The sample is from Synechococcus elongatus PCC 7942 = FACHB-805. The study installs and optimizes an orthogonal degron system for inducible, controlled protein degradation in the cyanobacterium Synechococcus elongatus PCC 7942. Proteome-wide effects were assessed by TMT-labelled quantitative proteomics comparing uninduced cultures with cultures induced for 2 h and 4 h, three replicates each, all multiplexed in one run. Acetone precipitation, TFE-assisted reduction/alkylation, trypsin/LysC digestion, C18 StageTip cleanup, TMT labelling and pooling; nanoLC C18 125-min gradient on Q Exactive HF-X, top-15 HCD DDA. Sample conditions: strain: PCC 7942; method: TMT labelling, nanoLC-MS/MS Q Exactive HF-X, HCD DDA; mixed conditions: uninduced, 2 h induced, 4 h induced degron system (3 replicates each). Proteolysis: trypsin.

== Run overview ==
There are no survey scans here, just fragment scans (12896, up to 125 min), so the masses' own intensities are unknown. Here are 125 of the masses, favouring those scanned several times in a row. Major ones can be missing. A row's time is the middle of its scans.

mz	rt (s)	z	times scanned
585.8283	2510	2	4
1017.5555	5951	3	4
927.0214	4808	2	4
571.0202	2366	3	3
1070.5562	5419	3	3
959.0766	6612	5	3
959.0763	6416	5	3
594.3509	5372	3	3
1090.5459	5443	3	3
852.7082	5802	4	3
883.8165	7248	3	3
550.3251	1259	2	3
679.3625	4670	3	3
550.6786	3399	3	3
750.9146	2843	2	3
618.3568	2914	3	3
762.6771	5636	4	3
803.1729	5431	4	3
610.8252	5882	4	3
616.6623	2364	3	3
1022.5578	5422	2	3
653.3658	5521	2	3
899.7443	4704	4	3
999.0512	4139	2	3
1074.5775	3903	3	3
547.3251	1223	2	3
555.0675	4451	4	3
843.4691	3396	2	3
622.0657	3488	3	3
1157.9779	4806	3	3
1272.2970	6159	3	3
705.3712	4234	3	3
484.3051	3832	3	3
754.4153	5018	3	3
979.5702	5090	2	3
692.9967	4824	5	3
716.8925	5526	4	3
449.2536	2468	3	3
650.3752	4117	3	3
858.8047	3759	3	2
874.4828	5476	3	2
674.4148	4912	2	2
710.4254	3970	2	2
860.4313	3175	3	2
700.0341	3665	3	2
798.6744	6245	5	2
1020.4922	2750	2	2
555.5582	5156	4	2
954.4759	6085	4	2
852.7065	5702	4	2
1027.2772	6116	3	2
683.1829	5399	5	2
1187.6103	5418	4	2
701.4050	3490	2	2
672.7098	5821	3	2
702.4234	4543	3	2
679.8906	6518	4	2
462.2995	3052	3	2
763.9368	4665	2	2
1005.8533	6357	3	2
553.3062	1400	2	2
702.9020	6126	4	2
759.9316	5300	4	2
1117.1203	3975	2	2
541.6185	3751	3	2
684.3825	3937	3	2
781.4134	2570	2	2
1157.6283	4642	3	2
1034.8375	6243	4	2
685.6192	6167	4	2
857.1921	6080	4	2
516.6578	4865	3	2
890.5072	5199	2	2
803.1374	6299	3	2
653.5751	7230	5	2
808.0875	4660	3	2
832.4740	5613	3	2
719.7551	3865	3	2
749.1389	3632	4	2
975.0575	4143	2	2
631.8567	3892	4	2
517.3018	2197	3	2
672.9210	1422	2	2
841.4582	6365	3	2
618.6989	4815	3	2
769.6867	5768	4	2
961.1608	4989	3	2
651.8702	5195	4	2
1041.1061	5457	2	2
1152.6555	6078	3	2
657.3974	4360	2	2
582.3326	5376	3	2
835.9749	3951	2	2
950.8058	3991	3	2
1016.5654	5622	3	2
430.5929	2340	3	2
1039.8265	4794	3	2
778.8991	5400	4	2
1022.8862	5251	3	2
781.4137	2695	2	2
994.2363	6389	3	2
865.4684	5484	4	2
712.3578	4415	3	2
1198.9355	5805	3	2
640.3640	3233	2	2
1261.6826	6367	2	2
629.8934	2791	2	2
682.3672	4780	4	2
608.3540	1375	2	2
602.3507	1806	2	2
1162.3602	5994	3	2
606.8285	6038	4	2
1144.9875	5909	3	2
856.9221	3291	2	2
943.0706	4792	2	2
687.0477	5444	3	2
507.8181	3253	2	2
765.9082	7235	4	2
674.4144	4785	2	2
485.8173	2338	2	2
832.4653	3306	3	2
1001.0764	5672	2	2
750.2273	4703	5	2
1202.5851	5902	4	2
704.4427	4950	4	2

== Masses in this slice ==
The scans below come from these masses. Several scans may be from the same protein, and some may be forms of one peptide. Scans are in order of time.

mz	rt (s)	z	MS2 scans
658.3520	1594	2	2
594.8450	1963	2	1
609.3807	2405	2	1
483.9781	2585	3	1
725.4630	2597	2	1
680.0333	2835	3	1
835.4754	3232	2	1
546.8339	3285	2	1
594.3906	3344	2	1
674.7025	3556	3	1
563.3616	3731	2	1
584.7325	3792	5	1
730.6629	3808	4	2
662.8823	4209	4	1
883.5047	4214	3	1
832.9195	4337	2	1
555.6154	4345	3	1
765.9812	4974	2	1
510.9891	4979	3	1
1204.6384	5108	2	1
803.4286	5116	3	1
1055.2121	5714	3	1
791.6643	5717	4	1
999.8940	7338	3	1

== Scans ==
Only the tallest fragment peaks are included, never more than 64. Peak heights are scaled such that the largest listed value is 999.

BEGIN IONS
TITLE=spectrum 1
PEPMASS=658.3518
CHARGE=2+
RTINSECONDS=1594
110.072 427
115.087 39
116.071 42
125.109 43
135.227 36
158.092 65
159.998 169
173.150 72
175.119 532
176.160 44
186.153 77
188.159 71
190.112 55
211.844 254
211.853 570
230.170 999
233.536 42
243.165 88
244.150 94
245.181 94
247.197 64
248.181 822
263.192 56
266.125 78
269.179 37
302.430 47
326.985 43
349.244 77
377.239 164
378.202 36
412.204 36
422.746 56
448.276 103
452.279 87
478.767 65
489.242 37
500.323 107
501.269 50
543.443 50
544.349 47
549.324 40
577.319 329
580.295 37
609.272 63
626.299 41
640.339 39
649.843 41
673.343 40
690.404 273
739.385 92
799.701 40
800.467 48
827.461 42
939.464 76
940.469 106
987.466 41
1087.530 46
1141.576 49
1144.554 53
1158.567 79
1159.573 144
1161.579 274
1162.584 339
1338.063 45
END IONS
First choice: [+229.1629]-FAELHQADR [99%]
Peak annotations:
175.119,y1
489.242,y4
626.299,y5
739.385,y6
939.464,y8
377.239,b1
448.276,b2
577.319,b3
690.404,b4
827.461,b5
1141.576,b8
158.092,y1-NH3
609.272,y5-NH3
349.244,a1
549.324,a3
649.843,p-NH3++
110.072,immonium H
230.170,intact tag

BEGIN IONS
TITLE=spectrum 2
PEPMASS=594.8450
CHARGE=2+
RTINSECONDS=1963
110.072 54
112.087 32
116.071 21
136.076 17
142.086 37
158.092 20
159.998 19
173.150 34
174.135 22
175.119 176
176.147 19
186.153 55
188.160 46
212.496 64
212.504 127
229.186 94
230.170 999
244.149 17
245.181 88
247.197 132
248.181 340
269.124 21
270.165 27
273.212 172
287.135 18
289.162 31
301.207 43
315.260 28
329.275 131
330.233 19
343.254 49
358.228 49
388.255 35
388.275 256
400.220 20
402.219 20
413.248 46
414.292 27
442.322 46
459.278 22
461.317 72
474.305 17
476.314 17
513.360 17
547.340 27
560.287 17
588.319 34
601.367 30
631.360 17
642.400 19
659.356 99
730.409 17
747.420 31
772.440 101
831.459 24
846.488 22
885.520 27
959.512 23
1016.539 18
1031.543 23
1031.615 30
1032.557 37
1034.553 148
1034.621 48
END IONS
First choice: [+229.1629]-QTEALLER [90%]
Peak annotations:
175.119,y1
601.367,y5
730.409,y6
831.459,y7
358.228,b1
459.278,b2
588.319,b3
659.356,b4
772.440,b5
885.520,b6
158.092,y1-NH3
287.135,y2-NH3
400.220,y3-NH3
330.233,a1
631.360,a4
112.087,immonium R-NH3
230.170,intact tag

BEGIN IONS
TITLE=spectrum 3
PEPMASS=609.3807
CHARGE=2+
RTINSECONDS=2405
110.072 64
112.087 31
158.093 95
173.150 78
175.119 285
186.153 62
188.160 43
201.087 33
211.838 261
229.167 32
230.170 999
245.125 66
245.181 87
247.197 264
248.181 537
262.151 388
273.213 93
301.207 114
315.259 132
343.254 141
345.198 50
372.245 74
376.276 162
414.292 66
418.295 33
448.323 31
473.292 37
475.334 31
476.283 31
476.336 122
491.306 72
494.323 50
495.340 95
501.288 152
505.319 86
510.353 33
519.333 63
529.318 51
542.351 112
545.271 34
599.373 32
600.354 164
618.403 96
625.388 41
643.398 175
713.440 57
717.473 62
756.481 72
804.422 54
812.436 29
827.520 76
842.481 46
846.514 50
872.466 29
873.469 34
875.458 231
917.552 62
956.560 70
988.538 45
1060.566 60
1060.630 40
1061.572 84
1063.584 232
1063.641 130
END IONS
First choice: [+229.1629]-AAEVLEK[+229.1629] [99%]
Peak annotations:
376.276,y1
505.319,y2
618.403,y3
717.473,y4
846.514,y5
917.552,y6
301.207,b1
372.245,b2
501.288,b3
600.354,b4
713.440,b5
842.481,b6
273.213,a1
473.292,a3
230.170,intact tag
Probably mixed in: [+229.1629]-IAQTIAESR, 2+, precursor 609.36. Ions: y1 175.119, y2 262.151, b2 414.292, b3 542.351, b4 643.398, b5 756.481, y7 804.422, b6 827.520, y8 875.458, b7 956.560

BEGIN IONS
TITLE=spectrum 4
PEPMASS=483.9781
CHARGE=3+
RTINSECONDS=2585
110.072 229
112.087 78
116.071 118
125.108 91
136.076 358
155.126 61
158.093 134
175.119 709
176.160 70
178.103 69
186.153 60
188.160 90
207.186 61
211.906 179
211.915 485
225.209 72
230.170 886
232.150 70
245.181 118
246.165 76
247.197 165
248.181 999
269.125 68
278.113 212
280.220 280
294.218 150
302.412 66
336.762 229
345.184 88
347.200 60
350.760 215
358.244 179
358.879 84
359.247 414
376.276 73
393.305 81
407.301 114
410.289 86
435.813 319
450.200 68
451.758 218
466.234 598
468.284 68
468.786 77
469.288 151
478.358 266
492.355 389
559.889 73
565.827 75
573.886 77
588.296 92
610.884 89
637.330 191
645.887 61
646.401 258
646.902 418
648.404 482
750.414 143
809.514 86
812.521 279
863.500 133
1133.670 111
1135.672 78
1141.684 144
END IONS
First choice: [+229.1629]-K[+229.1629]LIGLYER [99%]
Peak annotations:
175.119,y1
637.330,y5
750.414,y6
863.500,y7
294.218,b1++
350.760,b2++
407.301,b3++
435.813,b4++
492.355,b5++
573.886,b6++
158.093,y1-NH3
450.200,y3-NH3
112.087,immonium R-NH3
136.076,immonium Y
230.170,intact tag

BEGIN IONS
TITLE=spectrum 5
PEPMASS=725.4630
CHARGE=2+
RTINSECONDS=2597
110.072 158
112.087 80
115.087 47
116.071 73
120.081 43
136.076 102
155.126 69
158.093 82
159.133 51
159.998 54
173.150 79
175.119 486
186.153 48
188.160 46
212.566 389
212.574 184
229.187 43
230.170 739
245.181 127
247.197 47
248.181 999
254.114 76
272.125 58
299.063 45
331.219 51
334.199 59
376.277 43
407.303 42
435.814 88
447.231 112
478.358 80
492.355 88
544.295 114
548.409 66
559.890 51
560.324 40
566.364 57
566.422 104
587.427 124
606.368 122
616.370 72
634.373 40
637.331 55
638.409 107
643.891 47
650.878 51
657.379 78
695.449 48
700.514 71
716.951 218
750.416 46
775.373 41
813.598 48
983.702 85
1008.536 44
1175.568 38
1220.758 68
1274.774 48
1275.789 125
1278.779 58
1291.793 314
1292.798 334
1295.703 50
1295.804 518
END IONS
Same neutral mass as scan 4, in a different charge state and at about the same time. Shared peaks include that scan's b4++, b5++, y1, y5 and y6.
First choice: [+229.1629]-K[+229.1629]LIGLYER [99%]
Peak annotations:
175.119,y1
637.331,y5
750.416,y6
587.427,b1
700.514,b2
813.598,b3
435.814,b4++
983.702,b5
492.355,b5++
638.409,b7++
158.093,y1-NH3
716.951,p-NH3++
112.087,immonium R-NH3
136.076,immonium Y
230.170,intact tag

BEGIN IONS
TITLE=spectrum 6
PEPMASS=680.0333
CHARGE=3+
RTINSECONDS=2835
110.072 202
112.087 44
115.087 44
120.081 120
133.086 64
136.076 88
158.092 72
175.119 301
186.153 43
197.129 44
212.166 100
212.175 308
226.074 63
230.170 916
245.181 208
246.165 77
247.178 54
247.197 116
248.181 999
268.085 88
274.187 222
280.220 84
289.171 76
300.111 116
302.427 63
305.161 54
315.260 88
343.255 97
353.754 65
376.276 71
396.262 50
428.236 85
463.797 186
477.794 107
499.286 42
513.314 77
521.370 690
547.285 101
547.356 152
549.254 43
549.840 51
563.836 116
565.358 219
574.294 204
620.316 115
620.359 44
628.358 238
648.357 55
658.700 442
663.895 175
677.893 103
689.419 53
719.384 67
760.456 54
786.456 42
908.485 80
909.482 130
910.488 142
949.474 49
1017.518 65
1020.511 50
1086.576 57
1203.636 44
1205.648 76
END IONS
First choice: [+229.1629]-K[+229.1629]FGYATEVM[+15.9949]GASFR [90%]
Peak annotations:
175.119,y1
396.262,b3++
477.794,b4++
513.314,b5++
563.836,b6++
628.358,b7++
677.893,b8++
158.092,y1-NH3
305.161,y2-NH3
620.316,y6-CH4SO
719.384,y7-CH4SO
949.474,y9-CH4SO
1020.511,y10-CH4SO
658.700,p-CH4SO+++
112.087,immonium R-NH3
120.081,immonium F
136.076,immonium Y
230.170,intact tag

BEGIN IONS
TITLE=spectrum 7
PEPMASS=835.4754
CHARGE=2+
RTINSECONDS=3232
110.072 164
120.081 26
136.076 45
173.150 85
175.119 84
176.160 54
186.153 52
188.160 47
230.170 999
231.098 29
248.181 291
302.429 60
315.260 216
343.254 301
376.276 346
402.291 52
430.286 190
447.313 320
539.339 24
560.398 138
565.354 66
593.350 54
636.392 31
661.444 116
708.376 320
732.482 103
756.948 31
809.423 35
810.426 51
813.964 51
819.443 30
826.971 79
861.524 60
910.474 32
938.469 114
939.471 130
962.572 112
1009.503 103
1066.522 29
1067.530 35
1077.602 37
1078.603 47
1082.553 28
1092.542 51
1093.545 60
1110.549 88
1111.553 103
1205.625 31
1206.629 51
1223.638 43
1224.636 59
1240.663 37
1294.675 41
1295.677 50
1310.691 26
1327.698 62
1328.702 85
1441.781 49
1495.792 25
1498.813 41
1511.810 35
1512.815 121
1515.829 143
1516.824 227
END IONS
First choice: [+229.1629]-LSYDTEATIAK[+229.1629] [99%]
Peak annotations:
376.276,y1
447.313,y2
560.398,y3
661.444,y4
732.482,y5
861.524,y6
962.572,y7
1077.602,y8
1240.663,y9
1327.698,y10
343.254,b1
430.286,b2
593.350,b3
708.376,b4
809.423,b5
938.469,b6
1009.503,b7
1110.549,b8
1223.638,b9
1294.675,b10
1092.542,b8-H2O
1205.625,b9-H2O
315.260,a1
402.291,a2
565.354,a3
910.474,a6
1082.553,a8
231.098,internal TE
136.076,immonium Y
230.170,intact tag
939.471,b6 13C
1078.603,y8 13C
1093.545,b8-H2O 13C
1111.553,b8 13C
1224.636,b9 13C
1295.677,b10 13C
1328.702,y10 13C

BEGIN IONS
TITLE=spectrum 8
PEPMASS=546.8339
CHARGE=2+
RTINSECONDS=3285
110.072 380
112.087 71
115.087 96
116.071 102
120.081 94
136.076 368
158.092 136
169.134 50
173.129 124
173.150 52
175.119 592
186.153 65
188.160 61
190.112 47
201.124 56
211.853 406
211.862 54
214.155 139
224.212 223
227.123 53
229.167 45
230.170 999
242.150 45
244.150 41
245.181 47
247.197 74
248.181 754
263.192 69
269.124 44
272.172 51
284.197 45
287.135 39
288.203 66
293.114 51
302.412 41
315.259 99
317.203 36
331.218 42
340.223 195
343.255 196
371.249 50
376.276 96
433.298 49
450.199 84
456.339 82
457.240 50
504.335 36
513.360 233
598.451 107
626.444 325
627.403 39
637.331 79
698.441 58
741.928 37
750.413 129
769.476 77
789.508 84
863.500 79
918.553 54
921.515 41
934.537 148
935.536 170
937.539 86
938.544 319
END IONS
Compared with scan 5, this peptide measures about 357.26 Da lighter. Recurring here: scan 5's y1, y5 and y6. Shifted by that mass: that scan's b2 to 343.255 (b1 here), b3 to 456.339 (b2 here), b5 to 626.444 (b4 here).
First choice: [+229.1629]-LIGLYER [99%]
Peak annotations:
175.119,y1
637.331,y5
750.413,y6
343.255,b1
456.339,b2
513.360,b3
626.444,b4
789.508,b5
918.553,b6
158.092,y1-NH3
287.135,y2-NH3
450.199,y3-NH3
315.259,a1
598.451,a4
284.197,internal IGL
112.087,immonium R-NH3
136.076,immonium Y
230.170,intact tag

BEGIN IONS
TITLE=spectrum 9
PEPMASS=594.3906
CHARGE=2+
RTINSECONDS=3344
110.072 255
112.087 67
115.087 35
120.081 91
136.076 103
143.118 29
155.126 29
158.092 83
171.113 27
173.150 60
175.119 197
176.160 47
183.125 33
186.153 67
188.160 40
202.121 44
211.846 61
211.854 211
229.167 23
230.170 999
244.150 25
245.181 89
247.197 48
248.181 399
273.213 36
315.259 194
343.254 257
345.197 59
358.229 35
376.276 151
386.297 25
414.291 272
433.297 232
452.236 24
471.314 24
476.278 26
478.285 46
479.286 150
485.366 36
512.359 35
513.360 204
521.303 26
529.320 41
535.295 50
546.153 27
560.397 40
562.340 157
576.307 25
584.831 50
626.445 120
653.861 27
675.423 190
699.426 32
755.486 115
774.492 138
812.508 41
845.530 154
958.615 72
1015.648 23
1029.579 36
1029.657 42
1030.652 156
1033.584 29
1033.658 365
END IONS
First choice: [+229.1629]-LAVLEGK[+229.1629] [99%]
Peak annotations:
376.276,y1
433.297,y2
562.340,y3
675.423,y4
774.492,y5
845.530,y6
343.254,b1
414.291,b2
513.360,b3
626.445,b4
755.486,b5
812.508,b6
315.259,a1
386.297,a2
485.366,a3
230.170,intact tag

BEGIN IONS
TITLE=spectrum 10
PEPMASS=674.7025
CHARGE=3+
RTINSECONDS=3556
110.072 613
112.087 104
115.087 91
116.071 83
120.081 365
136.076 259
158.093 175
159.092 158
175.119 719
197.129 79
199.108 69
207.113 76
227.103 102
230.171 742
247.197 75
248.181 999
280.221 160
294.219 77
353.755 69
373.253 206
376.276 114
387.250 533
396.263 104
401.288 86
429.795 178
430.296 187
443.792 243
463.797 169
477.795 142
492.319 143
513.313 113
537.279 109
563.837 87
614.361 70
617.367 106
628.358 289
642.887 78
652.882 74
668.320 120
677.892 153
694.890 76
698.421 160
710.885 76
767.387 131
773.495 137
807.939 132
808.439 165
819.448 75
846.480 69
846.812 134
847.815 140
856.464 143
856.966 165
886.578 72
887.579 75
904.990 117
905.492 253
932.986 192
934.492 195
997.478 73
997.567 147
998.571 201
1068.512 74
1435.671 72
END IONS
Compared with scan 6, the neutral mass is about 15.99 Da lighter. Shared peaks include scan 6's b3++, b4++, b5++, b6++, b7++, b8++ and y1.
First choice: [+229.1629]-K[+229.1629]FGYATEVMGASFR [99%]
Peak annotations:
175.119,y1
537.279,y5
668.320,y6
767.387,y7
997.478,y9
1068.512,y10
1435.671,y13
294.219,b1++
396.263,b3++
477.795,b4++
513.313,b5++
563.837,b6++
628.358,b7++
677.892,b8++
158.093,y1-NH3
112.087,immonium R-NH3
120.081,immonium F
136.076,immonium Y
230.171,intact tag
Probably mixed in: [+229.1629]-K[+229.1629]GELPPPEFSRPEVAAELIR, 4+, precursor 674.14. Ions: y3 401.288, b3 773.495, b4 886.578, y9 997.567

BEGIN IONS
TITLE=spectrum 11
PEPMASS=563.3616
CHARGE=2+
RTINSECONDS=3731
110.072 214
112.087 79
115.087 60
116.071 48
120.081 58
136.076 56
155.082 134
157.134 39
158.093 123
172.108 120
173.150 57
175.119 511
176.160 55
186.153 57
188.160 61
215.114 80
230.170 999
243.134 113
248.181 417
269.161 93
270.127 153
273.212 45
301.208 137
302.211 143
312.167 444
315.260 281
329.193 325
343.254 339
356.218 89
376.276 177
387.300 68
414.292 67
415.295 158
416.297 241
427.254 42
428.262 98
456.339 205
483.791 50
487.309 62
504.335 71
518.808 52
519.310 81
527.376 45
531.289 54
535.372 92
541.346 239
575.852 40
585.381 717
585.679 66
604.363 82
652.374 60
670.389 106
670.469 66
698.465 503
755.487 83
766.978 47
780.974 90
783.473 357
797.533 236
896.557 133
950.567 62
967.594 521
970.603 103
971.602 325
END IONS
First choice: [+229.1629]-ILEIVPGR [99%]
Peak annotations:
175.119,y1
329.193,y3
428.262,y4
541.346,y5
670.389,y6
783.473,y7
343.254,b1
456.339,b2
585.381,b3
698.465,b4
797.533,b5
158.093,y1-NH3
215.114,y2-NH3
312.167,y3-NH3
652.374,y6-H2O
315.260,a1
670.469,a4
155.082,internal PG
243.134,internal LE
356.218,internal LEI
112.087,immonium R-NH3
230.170,intact tag

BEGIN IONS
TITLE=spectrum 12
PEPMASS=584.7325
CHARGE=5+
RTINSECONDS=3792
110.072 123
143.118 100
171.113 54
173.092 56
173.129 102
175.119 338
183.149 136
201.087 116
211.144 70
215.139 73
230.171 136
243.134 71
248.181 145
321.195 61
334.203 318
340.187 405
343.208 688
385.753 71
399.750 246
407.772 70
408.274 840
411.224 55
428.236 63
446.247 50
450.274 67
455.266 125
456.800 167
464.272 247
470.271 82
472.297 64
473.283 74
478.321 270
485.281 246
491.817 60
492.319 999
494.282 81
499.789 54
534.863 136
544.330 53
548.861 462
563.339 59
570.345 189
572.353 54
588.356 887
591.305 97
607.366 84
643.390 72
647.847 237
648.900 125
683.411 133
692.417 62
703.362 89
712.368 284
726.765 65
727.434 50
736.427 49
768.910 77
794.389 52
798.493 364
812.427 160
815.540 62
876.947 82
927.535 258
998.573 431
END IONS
First choice: [+229.1629]-K[+229.1629]LDPAIAESLELEQIHLDRDR [99%]
Peak annotations:
175.119,y1
446.247,y3
591.305,y9++
647.847,y10++
712.368,y11++
768.910,y12++
812.427,y13++
876.947,y14++
815.540,b3
408.274,b3++
456.800,b4++
492.319,b5++
548.861,b6++
648.900,b8++
692.417,b9++
998.573,b14++
428.236,y3-H2O
794.389,y6-NH3
703.362,y11-H2O++
683.411,b9-H2O++
173.092,internal AE-CO
201.087,internal AE
215.139,internal LE-CO
243.134,internal LE
110.072,immonium H
230.171,intact tag

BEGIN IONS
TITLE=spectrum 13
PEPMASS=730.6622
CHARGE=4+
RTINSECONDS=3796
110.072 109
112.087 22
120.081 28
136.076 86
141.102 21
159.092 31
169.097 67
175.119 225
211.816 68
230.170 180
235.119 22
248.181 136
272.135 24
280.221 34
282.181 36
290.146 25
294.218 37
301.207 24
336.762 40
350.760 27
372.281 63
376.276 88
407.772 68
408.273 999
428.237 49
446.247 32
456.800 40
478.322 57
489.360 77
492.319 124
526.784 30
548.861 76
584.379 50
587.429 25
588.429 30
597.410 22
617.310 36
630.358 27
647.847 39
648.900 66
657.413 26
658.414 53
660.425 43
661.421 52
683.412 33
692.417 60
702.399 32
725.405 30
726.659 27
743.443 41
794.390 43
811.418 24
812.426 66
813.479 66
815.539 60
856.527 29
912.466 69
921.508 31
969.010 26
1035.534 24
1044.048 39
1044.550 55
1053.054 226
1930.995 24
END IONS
Same neutral mass as scan 12, in a different charge state and at about the same time. Recurring here: scan 12's b5++, b6++, b8++, b9++, y1, y3, y10++ and y13++.
First choice: [+229.1629]-K[+229.1629]LDPAIAESLELEQIHLDRDR [99%]
Peak annotations:
175.119,y1
290.146,y2
446.247,y3
811.418,y6
526.784,y8++
647.847,y10++
812.426,y13++
912.466,y15++
969.010,y16++
1053.054,y18++
587.429,b1
294.218,b1++
350.760,b2++
815.539,b3
408.273,b3++
456.800,b4++
492.319,b5++
548.861,b6++
584.379,b7++
648.900,b8++
692.417,b9++
813.479,b11++
272.135,y2-H2O
428.237,y3-H2O
794.390,y6-NH3
1035.534,y8-NH3
1044.048,y18-H2O++
1044.550,y18-NH3++
683.412,b9-H2O++
141.102,internal PA-CO
169.097,internal PA
282.181,internal PAI
110.072,immonium H
112.087,immonium R-NH3
230.170,intact tag

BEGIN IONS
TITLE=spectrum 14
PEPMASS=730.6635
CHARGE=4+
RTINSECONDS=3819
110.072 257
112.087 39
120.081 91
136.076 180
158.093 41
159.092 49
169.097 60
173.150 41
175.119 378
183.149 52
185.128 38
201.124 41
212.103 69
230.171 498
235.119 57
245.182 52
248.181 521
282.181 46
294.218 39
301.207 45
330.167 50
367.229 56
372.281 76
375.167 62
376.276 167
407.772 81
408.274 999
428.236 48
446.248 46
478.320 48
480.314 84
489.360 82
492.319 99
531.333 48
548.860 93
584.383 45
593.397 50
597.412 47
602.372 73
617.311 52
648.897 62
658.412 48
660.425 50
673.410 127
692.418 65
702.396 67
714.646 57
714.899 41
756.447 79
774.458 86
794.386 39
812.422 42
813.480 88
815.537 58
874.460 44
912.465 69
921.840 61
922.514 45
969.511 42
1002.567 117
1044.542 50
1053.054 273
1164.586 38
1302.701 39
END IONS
The same neutral mass as scan 12, in a different charge state and at about the same time. Shared peaks include that scan's b3++, b5++, b6++, b8++, b9++, y1, y3 and y13++.
First choice: [+229.1629]-K[+229.1629]LDPAIAESLELEQIHLDRDR [99%]
Peak annotations:
175.119,y1
446.248,y3
812.422,y13++
912.465,y15++
1053.054,y18++
294.218,b1++
815.537,b3
408.274,b3++
492.319,b5++
548.860,b6++
584.383,b7++
648.897,b8++
692.418,b9++
813.480,b11++
158.093,y1-NH3
428.236,y3-H2O
794.386,y6-NH3
1164.586,y9-NH3
1044.542,y18-NH3++
169.097,internal PA
185.128,internal AI
201.124,internal SL
282.181,internal PAI
330.167,internal ESL
110.072,immonium H
112.087,immonium R-NH3
230.171,intact tag

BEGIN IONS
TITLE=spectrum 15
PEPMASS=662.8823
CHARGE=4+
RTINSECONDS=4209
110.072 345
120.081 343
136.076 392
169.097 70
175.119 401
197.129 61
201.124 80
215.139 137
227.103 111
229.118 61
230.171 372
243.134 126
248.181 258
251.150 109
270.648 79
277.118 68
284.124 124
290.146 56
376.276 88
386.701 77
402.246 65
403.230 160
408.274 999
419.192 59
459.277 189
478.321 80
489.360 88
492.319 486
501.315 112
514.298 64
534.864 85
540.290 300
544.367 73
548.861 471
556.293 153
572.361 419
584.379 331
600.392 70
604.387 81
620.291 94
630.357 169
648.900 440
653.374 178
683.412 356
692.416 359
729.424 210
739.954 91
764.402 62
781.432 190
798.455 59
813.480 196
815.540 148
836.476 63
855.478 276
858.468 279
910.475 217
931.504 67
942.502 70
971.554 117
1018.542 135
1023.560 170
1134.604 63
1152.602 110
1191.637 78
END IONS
Compared with scan 13, this peptide measures about 271.12 Da lighter. The peaks in common include scan 13's b5++, b6++, b7++, b8++, b9++, b11++, y1 and y2. Moved by the same mass: scan 13's y6 to 540.290 (y4 here).
First choice: [+229.1629]-K[+229.1629]LDPAIAESLELEQIHLDR [99%]
Peak annotations:
175.119,y1
290.146,y2
403.230,y3
540.290,y4
270.648,y4++
653.374,y5
781.432,y6
910.475,y7
1023.560,y8
1152.602,y9
815.540,b3
408.274,b3++
492.319,b5++
548.861,b6++
584.379,b7++
648.900,b8++
692.416,b9++
813.480,b11++
764.402,y6-NH3
683.412,b9-H2O++
739.954,b10-H2O++
169.097,internal PA
201.124,internal SL
215.139,internal LE-CO
229.118,internal LD
243.134,internal LE
251.150,internal IH
284.124,internal DPA
110.072,immonium H
230.171,intact tag
Probably mixed in: [+229.1629]-GATIPEGYLEVEVVQR, 3+, precursor 663.70. Ions: y3 402.246, b3 459.277, y4 501.315, b4 572.361, y5 630.357, y6 729.424, b6 798.455, b7 855.478, y7 858.468, y8 971.554, b8 1018.542, y10 1191.637

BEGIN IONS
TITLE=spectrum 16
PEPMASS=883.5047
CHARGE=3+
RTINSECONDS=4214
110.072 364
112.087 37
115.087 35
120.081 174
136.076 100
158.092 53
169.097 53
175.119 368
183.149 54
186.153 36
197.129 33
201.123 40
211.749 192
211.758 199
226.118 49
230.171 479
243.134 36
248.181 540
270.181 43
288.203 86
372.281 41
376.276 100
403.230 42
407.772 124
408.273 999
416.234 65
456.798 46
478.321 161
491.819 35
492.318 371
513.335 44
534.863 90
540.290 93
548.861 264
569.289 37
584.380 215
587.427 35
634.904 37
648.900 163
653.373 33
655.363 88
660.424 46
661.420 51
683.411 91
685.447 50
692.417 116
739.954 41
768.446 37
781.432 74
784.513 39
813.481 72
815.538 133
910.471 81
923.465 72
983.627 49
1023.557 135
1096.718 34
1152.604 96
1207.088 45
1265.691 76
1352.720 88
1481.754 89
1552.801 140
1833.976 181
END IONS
Same neutral mass as scan 15, at another charge and at about the same time. The peaks in common include scan 15's y1, y3, y4, y5, y6, y7, y8 and y9.
First choice: [+229.1629]-K[+229.1629]LDPAIAESLELEQIHLDR [99%]
Peak annotations:
175.119,y1
403.230,y3
540.290,y4
653.373,y5
781.432,y6
910.471,y7
1023.557,y8
1152.604,y9
1265.691,y10
1352.720,y11
1481.754,y12
1552.801,y13
1833.976,y16
587.427,b1
815.538,b3
408.273,b3++
456.798,b4++
983.627,b5
492.318,b5++
1096.718,b6
548.861,b6++
584.380,b7++
648.900,b8++
692.417,b9++
813.481,b11++
158.092,y1-NH3
683.411,b9-H2O++
739.954,b10-H2O++
169.097,internal PA
201.123,internal SL
243.134,internal LE
110.072,immonium H
112.087,immonium R-NH3
230.171,intact tag

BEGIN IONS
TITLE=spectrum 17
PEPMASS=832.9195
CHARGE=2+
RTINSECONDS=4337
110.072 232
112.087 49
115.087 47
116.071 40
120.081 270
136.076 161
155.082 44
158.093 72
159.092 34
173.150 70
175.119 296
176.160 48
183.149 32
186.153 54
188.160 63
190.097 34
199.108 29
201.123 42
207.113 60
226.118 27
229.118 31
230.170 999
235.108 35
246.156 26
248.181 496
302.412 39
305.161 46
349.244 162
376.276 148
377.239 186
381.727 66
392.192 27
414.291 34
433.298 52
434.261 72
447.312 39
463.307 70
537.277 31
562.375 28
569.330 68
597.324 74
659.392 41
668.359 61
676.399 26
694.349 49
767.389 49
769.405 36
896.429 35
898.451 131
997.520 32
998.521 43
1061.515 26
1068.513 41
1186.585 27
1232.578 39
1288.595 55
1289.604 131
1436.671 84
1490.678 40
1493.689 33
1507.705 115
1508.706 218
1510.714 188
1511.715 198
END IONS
Relative to scan 10, the neutral mass is about 357.26 Da lighter. The peaks in common include scan 10's y1, y5, y7 and y10.
First choice: [+229.1629]-FGYATEVMGASFR [99%]
Peak annotations:
175.119,y1
537.277,y5
767.389,y7
896.429,y8
1068.513,y10
1288.595,y12
377.239,b1
434.261,b2
597.324,b3
668.359,b4
769.405,b5
898.451,b6
997.520,b7
158.093,y1-NH3
305.161,y2-NH3
392.192,y3-NH3
349.244,a1
569.330,a3
112.087,immonium R-NH3
120.081,immonium F
136.076,immonium Y
230.170,intact tag

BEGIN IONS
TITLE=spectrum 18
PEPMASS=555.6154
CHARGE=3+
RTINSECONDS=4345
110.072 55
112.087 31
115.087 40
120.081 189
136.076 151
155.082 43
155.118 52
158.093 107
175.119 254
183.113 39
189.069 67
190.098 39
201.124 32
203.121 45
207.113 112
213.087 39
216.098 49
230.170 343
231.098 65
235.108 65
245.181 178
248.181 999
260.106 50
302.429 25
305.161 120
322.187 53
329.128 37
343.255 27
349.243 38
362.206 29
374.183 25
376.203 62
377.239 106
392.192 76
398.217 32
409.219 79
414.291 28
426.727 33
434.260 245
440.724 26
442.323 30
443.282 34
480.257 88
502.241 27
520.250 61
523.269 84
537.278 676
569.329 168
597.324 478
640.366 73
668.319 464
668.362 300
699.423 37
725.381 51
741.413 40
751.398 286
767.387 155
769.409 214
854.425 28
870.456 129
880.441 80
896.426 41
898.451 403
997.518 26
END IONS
Same neutral mass as scan 17, in a different charge state and at about the same time. Shared peaks include scan 17's b4, b5, b6, b7, y1, y5, y7 and y8.
First choice: [+229.1629]-FGYATEVMGASFR [99%]
Peak annotations:
175.119,y1
322.187,y2
409.219,y3
480.257,y4
537.278,y5
668.319,y6
767.387,y7
896.426,y8
377.239,b1
434.260,b2
597.324,b3
668.362,b4
769.409,b5
898.451,b6
997.518,b7
158.093,y1-NH3
305.161,y2-NH3
392.192,y3-NH3
520.250,y5-NH3
751.398,b5-H2O
880.441,b6-H2O
349.243,a1
569.329,a3
640.366,a4
741.413,a5
870.456,a6
189.069,internal MG
207.113,internal YA-CO
213.087,internal TE-H2O
216.098,internal GAS
231.098,internal TE
235.108,internal YA
260.106,internal MGA
112.087,immonium R-NH3
120.081,immonium F
136.076,immonium Y
230.170,intact tag

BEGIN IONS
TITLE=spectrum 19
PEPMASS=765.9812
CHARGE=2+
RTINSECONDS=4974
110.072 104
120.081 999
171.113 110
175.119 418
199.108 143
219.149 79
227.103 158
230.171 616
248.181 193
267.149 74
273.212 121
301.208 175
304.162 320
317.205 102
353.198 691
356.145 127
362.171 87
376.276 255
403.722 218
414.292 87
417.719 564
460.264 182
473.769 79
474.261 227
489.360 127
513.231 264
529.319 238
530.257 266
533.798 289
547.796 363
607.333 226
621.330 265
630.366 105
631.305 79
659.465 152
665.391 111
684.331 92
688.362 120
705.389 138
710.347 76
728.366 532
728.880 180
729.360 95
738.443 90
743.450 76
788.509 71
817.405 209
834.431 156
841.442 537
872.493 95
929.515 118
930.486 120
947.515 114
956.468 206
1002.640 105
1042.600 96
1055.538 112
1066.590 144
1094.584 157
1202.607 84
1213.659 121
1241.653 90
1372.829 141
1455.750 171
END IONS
First choice: [+229.1629]-AIDTLEGLLK[+229.1629] [90%]
Peak annotations:
376.276,y1
489.360,y2
659.465,y4
788.509,y5
1002.640,y7
301.208,b1
414.292,b2
529.319,b3
630.366,b4
743.450,b5
872.493,b6
929.515,b7
1042.600,b8
273.212,a1
230.171,intact tag
Probably mixed in: [+229.1629]-GRFDEIFFVDLPTPEER, 3+, precursor 766.07. Ions: y1 175.119, y2 304.162, y4 530.257, y5 631.305, b4 705.389, b5 834.431, y7 841.442, b6 947.515, y8 956.468, y9 1055.538, b7 1094.584, y10 1202.607, b8 1241.653, b10 1455.750

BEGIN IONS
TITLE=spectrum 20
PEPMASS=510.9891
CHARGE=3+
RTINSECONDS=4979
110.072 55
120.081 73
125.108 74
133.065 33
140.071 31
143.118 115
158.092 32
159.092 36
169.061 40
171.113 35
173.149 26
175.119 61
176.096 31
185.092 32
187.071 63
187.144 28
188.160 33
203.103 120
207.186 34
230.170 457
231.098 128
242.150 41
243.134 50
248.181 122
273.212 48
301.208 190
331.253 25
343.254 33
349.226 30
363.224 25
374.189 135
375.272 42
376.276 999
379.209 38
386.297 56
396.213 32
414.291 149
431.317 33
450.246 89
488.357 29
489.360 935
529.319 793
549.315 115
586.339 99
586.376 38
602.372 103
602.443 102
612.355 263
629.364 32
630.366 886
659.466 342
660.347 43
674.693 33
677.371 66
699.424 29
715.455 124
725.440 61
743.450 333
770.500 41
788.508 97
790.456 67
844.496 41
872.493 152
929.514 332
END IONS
The same neutral mass as scan 19, at another charge and at about the same time. The peaks in common include that scan's b4, b5, b6, b7, y1, y2, y4 and y5.
First choice: [+229.1629]-AIDTLEGLLK[+229.1629] [99%]
Peak annotations:
376.276,y1
489.360,y2
602.443,y3
659.466,y4
788.508,y5
301.208,b1
414.291,b2
529.319,b3
630.366,b4
743.450,b5
872.493,b6
929.514,b7
770.500,y5-H2O
612.355,b4-H2O
725.440,b5-H2O
273.212,a1
386.297,a2
602.372,a4
715.455,a5
844.496,a6
143.118,internal GL-CO
169.061,internal EG-H2O
171.113,internal GL
187.071,internal EG
243.134,internal LE
230.170,intact tag

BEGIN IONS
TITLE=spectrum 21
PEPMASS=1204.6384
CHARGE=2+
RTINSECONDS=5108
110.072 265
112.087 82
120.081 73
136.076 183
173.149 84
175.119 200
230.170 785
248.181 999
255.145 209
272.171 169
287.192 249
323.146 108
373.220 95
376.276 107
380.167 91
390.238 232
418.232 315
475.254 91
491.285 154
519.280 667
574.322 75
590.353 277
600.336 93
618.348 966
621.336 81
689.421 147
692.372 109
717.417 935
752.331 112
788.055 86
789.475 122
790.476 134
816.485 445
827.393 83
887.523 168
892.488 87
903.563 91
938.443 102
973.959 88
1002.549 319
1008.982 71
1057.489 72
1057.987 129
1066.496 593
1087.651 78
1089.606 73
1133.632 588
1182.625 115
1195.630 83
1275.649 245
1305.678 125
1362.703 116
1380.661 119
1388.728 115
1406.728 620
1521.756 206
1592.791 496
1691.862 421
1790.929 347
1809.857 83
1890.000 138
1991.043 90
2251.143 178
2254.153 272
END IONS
First choice: [+229.1629]-GMTVVVADTGDIQSIATFTPR [99%]
Peak annotations:
175.119,y1
272.171,y2
373.220,y3
621.336,y5
692.372,y6
892.488,y8
1133.632,y10
1305.678,y12
1406.728,y13
1521.756,y14
1592.791,y15
1691.862,y16
1790.929,y17
1890.000,y18
1991.043,y19
287.192,b1
418.232,b2
519.280,b3
618.348,b4
717.417,b5
816.485,b6
887.523,b7
1002.549,b8
1275.649,b11
1388.728,b12
255.145,y2-NH3
600.336,b4-H2O
390.238,a2
491.285,a3
590.353,a4
689.421,a5
1195.630,p-H2O++
112.087,immonium R-NH3
120.081,immonium F
230.170,intact tag

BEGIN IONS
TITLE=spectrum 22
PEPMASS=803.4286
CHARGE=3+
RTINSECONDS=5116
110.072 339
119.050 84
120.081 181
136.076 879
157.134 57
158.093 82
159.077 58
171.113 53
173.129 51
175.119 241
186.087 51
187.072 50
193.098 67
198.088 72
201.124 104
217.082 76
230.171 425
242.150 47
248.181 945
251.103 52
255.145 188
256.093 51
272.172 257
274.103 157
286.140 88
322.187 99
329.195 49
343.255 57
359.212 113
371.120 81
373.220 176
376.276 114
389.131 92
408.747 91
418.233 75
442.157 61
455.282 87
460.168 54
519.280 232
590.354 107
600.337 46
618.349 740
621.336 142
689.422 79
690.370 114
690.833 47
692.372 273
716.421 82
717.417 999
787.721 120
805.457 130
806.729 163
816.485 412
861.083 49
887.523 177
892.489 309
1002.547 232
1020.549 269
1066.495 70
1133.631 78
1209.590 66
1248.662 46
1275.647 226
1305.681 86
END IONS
The same neutral mass as scan 21, at another charge and at about the same time. Recurring here: that scan's y1, y2, y3, y5, y6, y8, y10 and y12.
First choice: [+229.1629]-GMTVVVADTGDIQSIATFTPR [99%]
Peak annotations:
175.119,y1
272.172,y2
373.220,y3
621.336,y5
692.372,y6
805.457,y7
892.489,y8
1020.549,y9
1133.631,y10
1248.662,y11
1305.681,y12
418.233,b2
519.280,b3
618.349,b4
717.417,b5
816.485,b6
887.523,b7
1002.547,b8
1275.647,b11
158.093,y1-NH3
255.145,y2-NH3
600.337,b4-H2O
590.354,a4
689.422,a5
159.077,internal TG
171.113,internal VA
173.129,internal TV-CO
187.072,internal AD
201.124,internal TV
217.082,internal DT
242.150,internal IQ
256.093,internal DTG-H2O
274.103,internal DTG
286.140,internal VAD
389.131,internal DTGD
120.081,immonium F
230.171,intact tag

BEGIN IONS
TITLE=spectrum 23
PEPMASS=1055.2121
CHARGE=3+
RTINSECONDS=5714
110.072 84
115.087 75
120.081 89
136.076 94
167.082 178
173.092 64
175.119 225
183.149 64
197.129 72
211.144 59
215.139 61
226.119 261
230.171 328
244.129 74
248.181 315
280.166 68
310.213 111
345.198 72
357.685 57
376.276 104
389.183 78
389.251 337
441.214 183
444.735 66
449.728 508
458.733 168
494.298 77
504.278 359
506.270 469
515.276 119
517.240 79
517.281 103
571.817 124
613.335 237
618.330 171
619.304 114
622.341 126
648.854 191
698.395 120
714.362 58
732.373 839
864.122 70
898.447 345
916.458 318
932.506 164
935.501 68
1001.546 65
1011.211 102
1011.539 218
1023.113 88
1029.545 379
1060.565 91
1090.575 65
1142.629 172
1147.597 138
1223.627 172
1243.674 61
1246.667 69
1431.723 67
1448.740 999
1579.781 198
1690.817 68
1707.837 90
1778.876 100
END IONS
First choice: [+229.1629]-DATTNPSLITAAAQMPQYQSIIDDTLR [99%]
Peak annotations:
175.119,y1
389.251,y3
504.278,y4
619.304,y5
932.506,y8
1060.565,y9
1223.627,y10
1448.740,y12
1579.781,y13
1707.837,y14
1778.876,y15
345.198,b1
517.281,b3
618.330,b4
732.373,b5
916.458,b7
1029.545,b8
1142.629,b9
1243.674,b10
244.129,y4-NH3++
1431.723,y12-NH3
1690.817,y14-NH3
714.362,b5-H2O
898.447,b7-H2O
1011.539,b8-H2O
1001.546,a8
173.092,internal AT
197.129,internal IT-H2O
215.139,internal IT
226.119,internal PQ
389.183,internal PQY
517.240,internal PQYQ
136.076,immonium Y
230.171,intact tag

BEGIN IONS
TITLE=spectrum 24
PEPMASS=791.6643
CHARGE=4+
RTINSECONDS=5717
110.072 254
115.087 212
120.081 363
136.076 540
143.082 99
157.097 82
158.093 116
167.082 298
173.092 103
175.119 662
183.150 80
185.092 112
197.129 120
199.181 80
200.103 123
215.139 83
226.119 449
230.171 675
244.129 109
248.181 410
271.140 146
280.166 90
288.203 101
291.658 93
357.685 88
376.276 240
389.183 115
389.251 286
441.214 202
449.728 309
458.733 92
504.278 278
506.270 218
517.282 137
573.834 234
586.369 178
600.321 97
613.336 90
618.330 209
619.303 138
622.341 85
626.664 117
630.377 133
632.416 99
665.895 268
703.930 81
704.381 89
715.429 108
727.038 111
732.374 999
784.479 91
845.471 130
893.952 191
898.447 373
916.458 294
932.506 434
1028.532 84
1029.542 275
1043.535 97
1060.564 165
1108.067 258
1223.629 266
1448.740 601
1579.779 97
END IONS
The same neutral mass as scan 23, in a different charge state and at about the same time. The peaks in common include that scan's y3, y4, y5, y8, y9, y10, y12 and y13.
First choice: [+229.1629]-DATTNPSLITAAAQMPQYQSIIDDTLR [99%]
Peak annotations:
175.119,y1
288.203,y2
389.251,y3
504.278,y4
619.303,y5
845.471,y7
932.506,y8
1060.564,y9
1223.629,y10
1448.740,y12
1579.779,y13
517.282,b3
618.330,b4
732.374,b5
916.458,b7
1029.542,b8
158.093,y1-NH3
244.129,y4-NH3++
1043.535,y9-NH3
600.321,b4-H2O
898.447,b7-H2O
704.381,a5
115.087,internal AA-CO
143.082,internal AA
157.097,internal PS-CO
167.082,internal PS-H2O
173.092,internal AT
185.092,internal PS
197.129,internal IT-H2O
200.103,internal AQ
215.139,internal IT
226.119,internal PQ
271.140,internal AAQ
389.183,internal PQY
136.076,immonium Y
230.171,intact tag

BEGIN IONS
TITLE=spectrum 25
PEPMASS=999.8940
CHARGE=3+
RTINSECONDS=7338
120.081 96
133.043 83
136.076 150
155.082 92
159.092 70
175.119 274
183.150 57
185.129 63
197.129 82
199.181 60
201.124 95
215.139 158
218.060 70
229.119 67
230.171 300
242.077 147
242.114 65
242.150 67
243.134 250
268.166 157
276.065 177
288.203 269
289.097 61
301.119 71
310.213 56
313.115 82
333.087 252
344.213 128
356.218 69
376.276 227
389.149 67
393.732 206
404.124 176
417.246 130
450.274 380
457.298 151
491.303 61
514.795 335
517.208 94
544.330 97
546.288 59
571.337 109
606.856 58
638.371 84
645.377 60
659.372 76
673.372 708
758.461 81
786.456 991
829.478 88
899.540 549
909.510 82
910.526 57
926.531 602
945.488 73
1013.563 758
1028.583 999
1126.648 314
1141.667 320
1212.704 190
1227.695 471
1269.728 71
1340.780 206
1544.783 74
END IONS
First choice: [+229.1629]-NISEIIELAGC[+57.0215]DLLTISPGLLEELR [90%]
Peak annotations:
175.119,y1
288.203,y2
417.246,y3
546.288,y4
659.372,y5
829.478,y7
926.531,y8
1013.563,y9
1126.648,y10
1227.695,y11
1340.780,y12
344.213,b1
457.298,b2
544.330,b3
673.372,b4
786.456,b5
899.540,b6
1028.583,b7
1141.667,b8
1212.704,b9
1269.728,b10
1544.783,b12
909.510,y8-NH3
645.377,a4
758.461,a5
155.082,internal PG
185.129,internal LA
197.129,internal LT-H2O
201.124,internal IS
215.139,internal LT
218.060,internal GC[+57.0215]
229.119,internal DL
242.114,internal SPG
242.150,internal LAG
243.134,internal EI
268.166,internal PGL
276.065,internal C[+57.0215]D
289.097,internal AGC[+57.0215]
333.087,internal GC[+57.0215]D
356.218,internal EII
389.149,internal C[+57.0215]DL
404.124,internal AGC[+57.0215]D
133.043,immonium C(cam)
230.171,intact tag

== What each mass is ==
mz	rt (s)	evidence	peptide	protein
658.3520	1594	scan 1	[+229.1629]-FAELHQADR	tal
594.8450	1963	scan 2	[+229.1629]-QTEALLER	tal
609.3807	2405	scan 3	[+229.1629]-AAEVLEK[+229.1629]	tal
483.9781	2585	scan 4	[+229.1629]-K[+229.1629]LIGLYER	tal
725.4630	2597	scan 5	[+229.1629]-K[+229.1629]LIGLYER	tal
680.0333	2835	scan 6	[+229.1629]-K[+229.1629]FGYATEVM[+15.9949]GASFR	tal
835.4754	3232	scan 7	[+229.1629]-LSYDTEATIAK[+229.1629]	tal
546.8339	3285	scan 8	[+229.1629]-LIGLYER	tal
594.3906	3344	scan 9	[+229.1629]-LAVLEGK[+229.1629]	tal
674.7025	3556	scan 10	[+229.1629]-K[+229.1629]FGYATEVMGASFR	tal
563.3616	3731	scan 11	[+229.1629]-ILEIVPGR	tal
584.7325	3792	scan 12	[+229.1629]-K[+229.1629]LDPAIAESLELEQIHLDRDR	tal
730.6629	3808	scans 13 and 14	[+229.1629]-K[+229.1629]LDPAIAESLELEQIHLDRDR	tal
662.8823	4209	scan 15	[+229.1629]-K[+229.1629]LDPAIAESLELEQIHLDR	tal
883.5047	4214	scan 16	[+229.1629]-K[+229.1629]LDPAIAESLELEQIHLDR	tal
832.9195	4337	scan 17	[+229.1629]-FGYATEVMGASFR	tal
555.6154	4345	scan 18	[+229.1629]-FGYATEVMGASFR	tal
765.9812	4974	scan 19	[+229.1629]-AIDTLEGLLK[+229.1629]	tal
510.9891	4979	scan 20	[+229.1629]-AIDTLEGLLK[+229.1629]	tal
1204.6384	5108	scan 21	[+229.1629]-GMTVVVADTGDIQSIATFTPR	a variant or close relative of tal
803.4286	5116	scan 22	[+229.1629]-GMTVVVADTGDIQSIATFTPR	a variant or close relative of tal
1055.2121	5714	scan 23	[+229.1629]-DATTNPSLITAAAQMPQYQSIIDDTLR	tal
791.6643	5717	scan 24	[+229.1629]-DATTNPSLITAAAQMPQYQSIIDDTLR	tal
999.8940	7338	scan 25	[+229.1629]-NISEIIELAGC[+57.0215]DLLTISPGLLEELR	tal

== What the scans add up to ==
- Scans 1, 2, 3, 4, 5, 6, 7, 8, 9, 10, 11, 12, 13, 14, 15, 16, 17, 18, 19, 20, 21, 22, 23, 24 and 25: 16 peptides of Transaldolase (tal, Q5N127) or of its close relatives.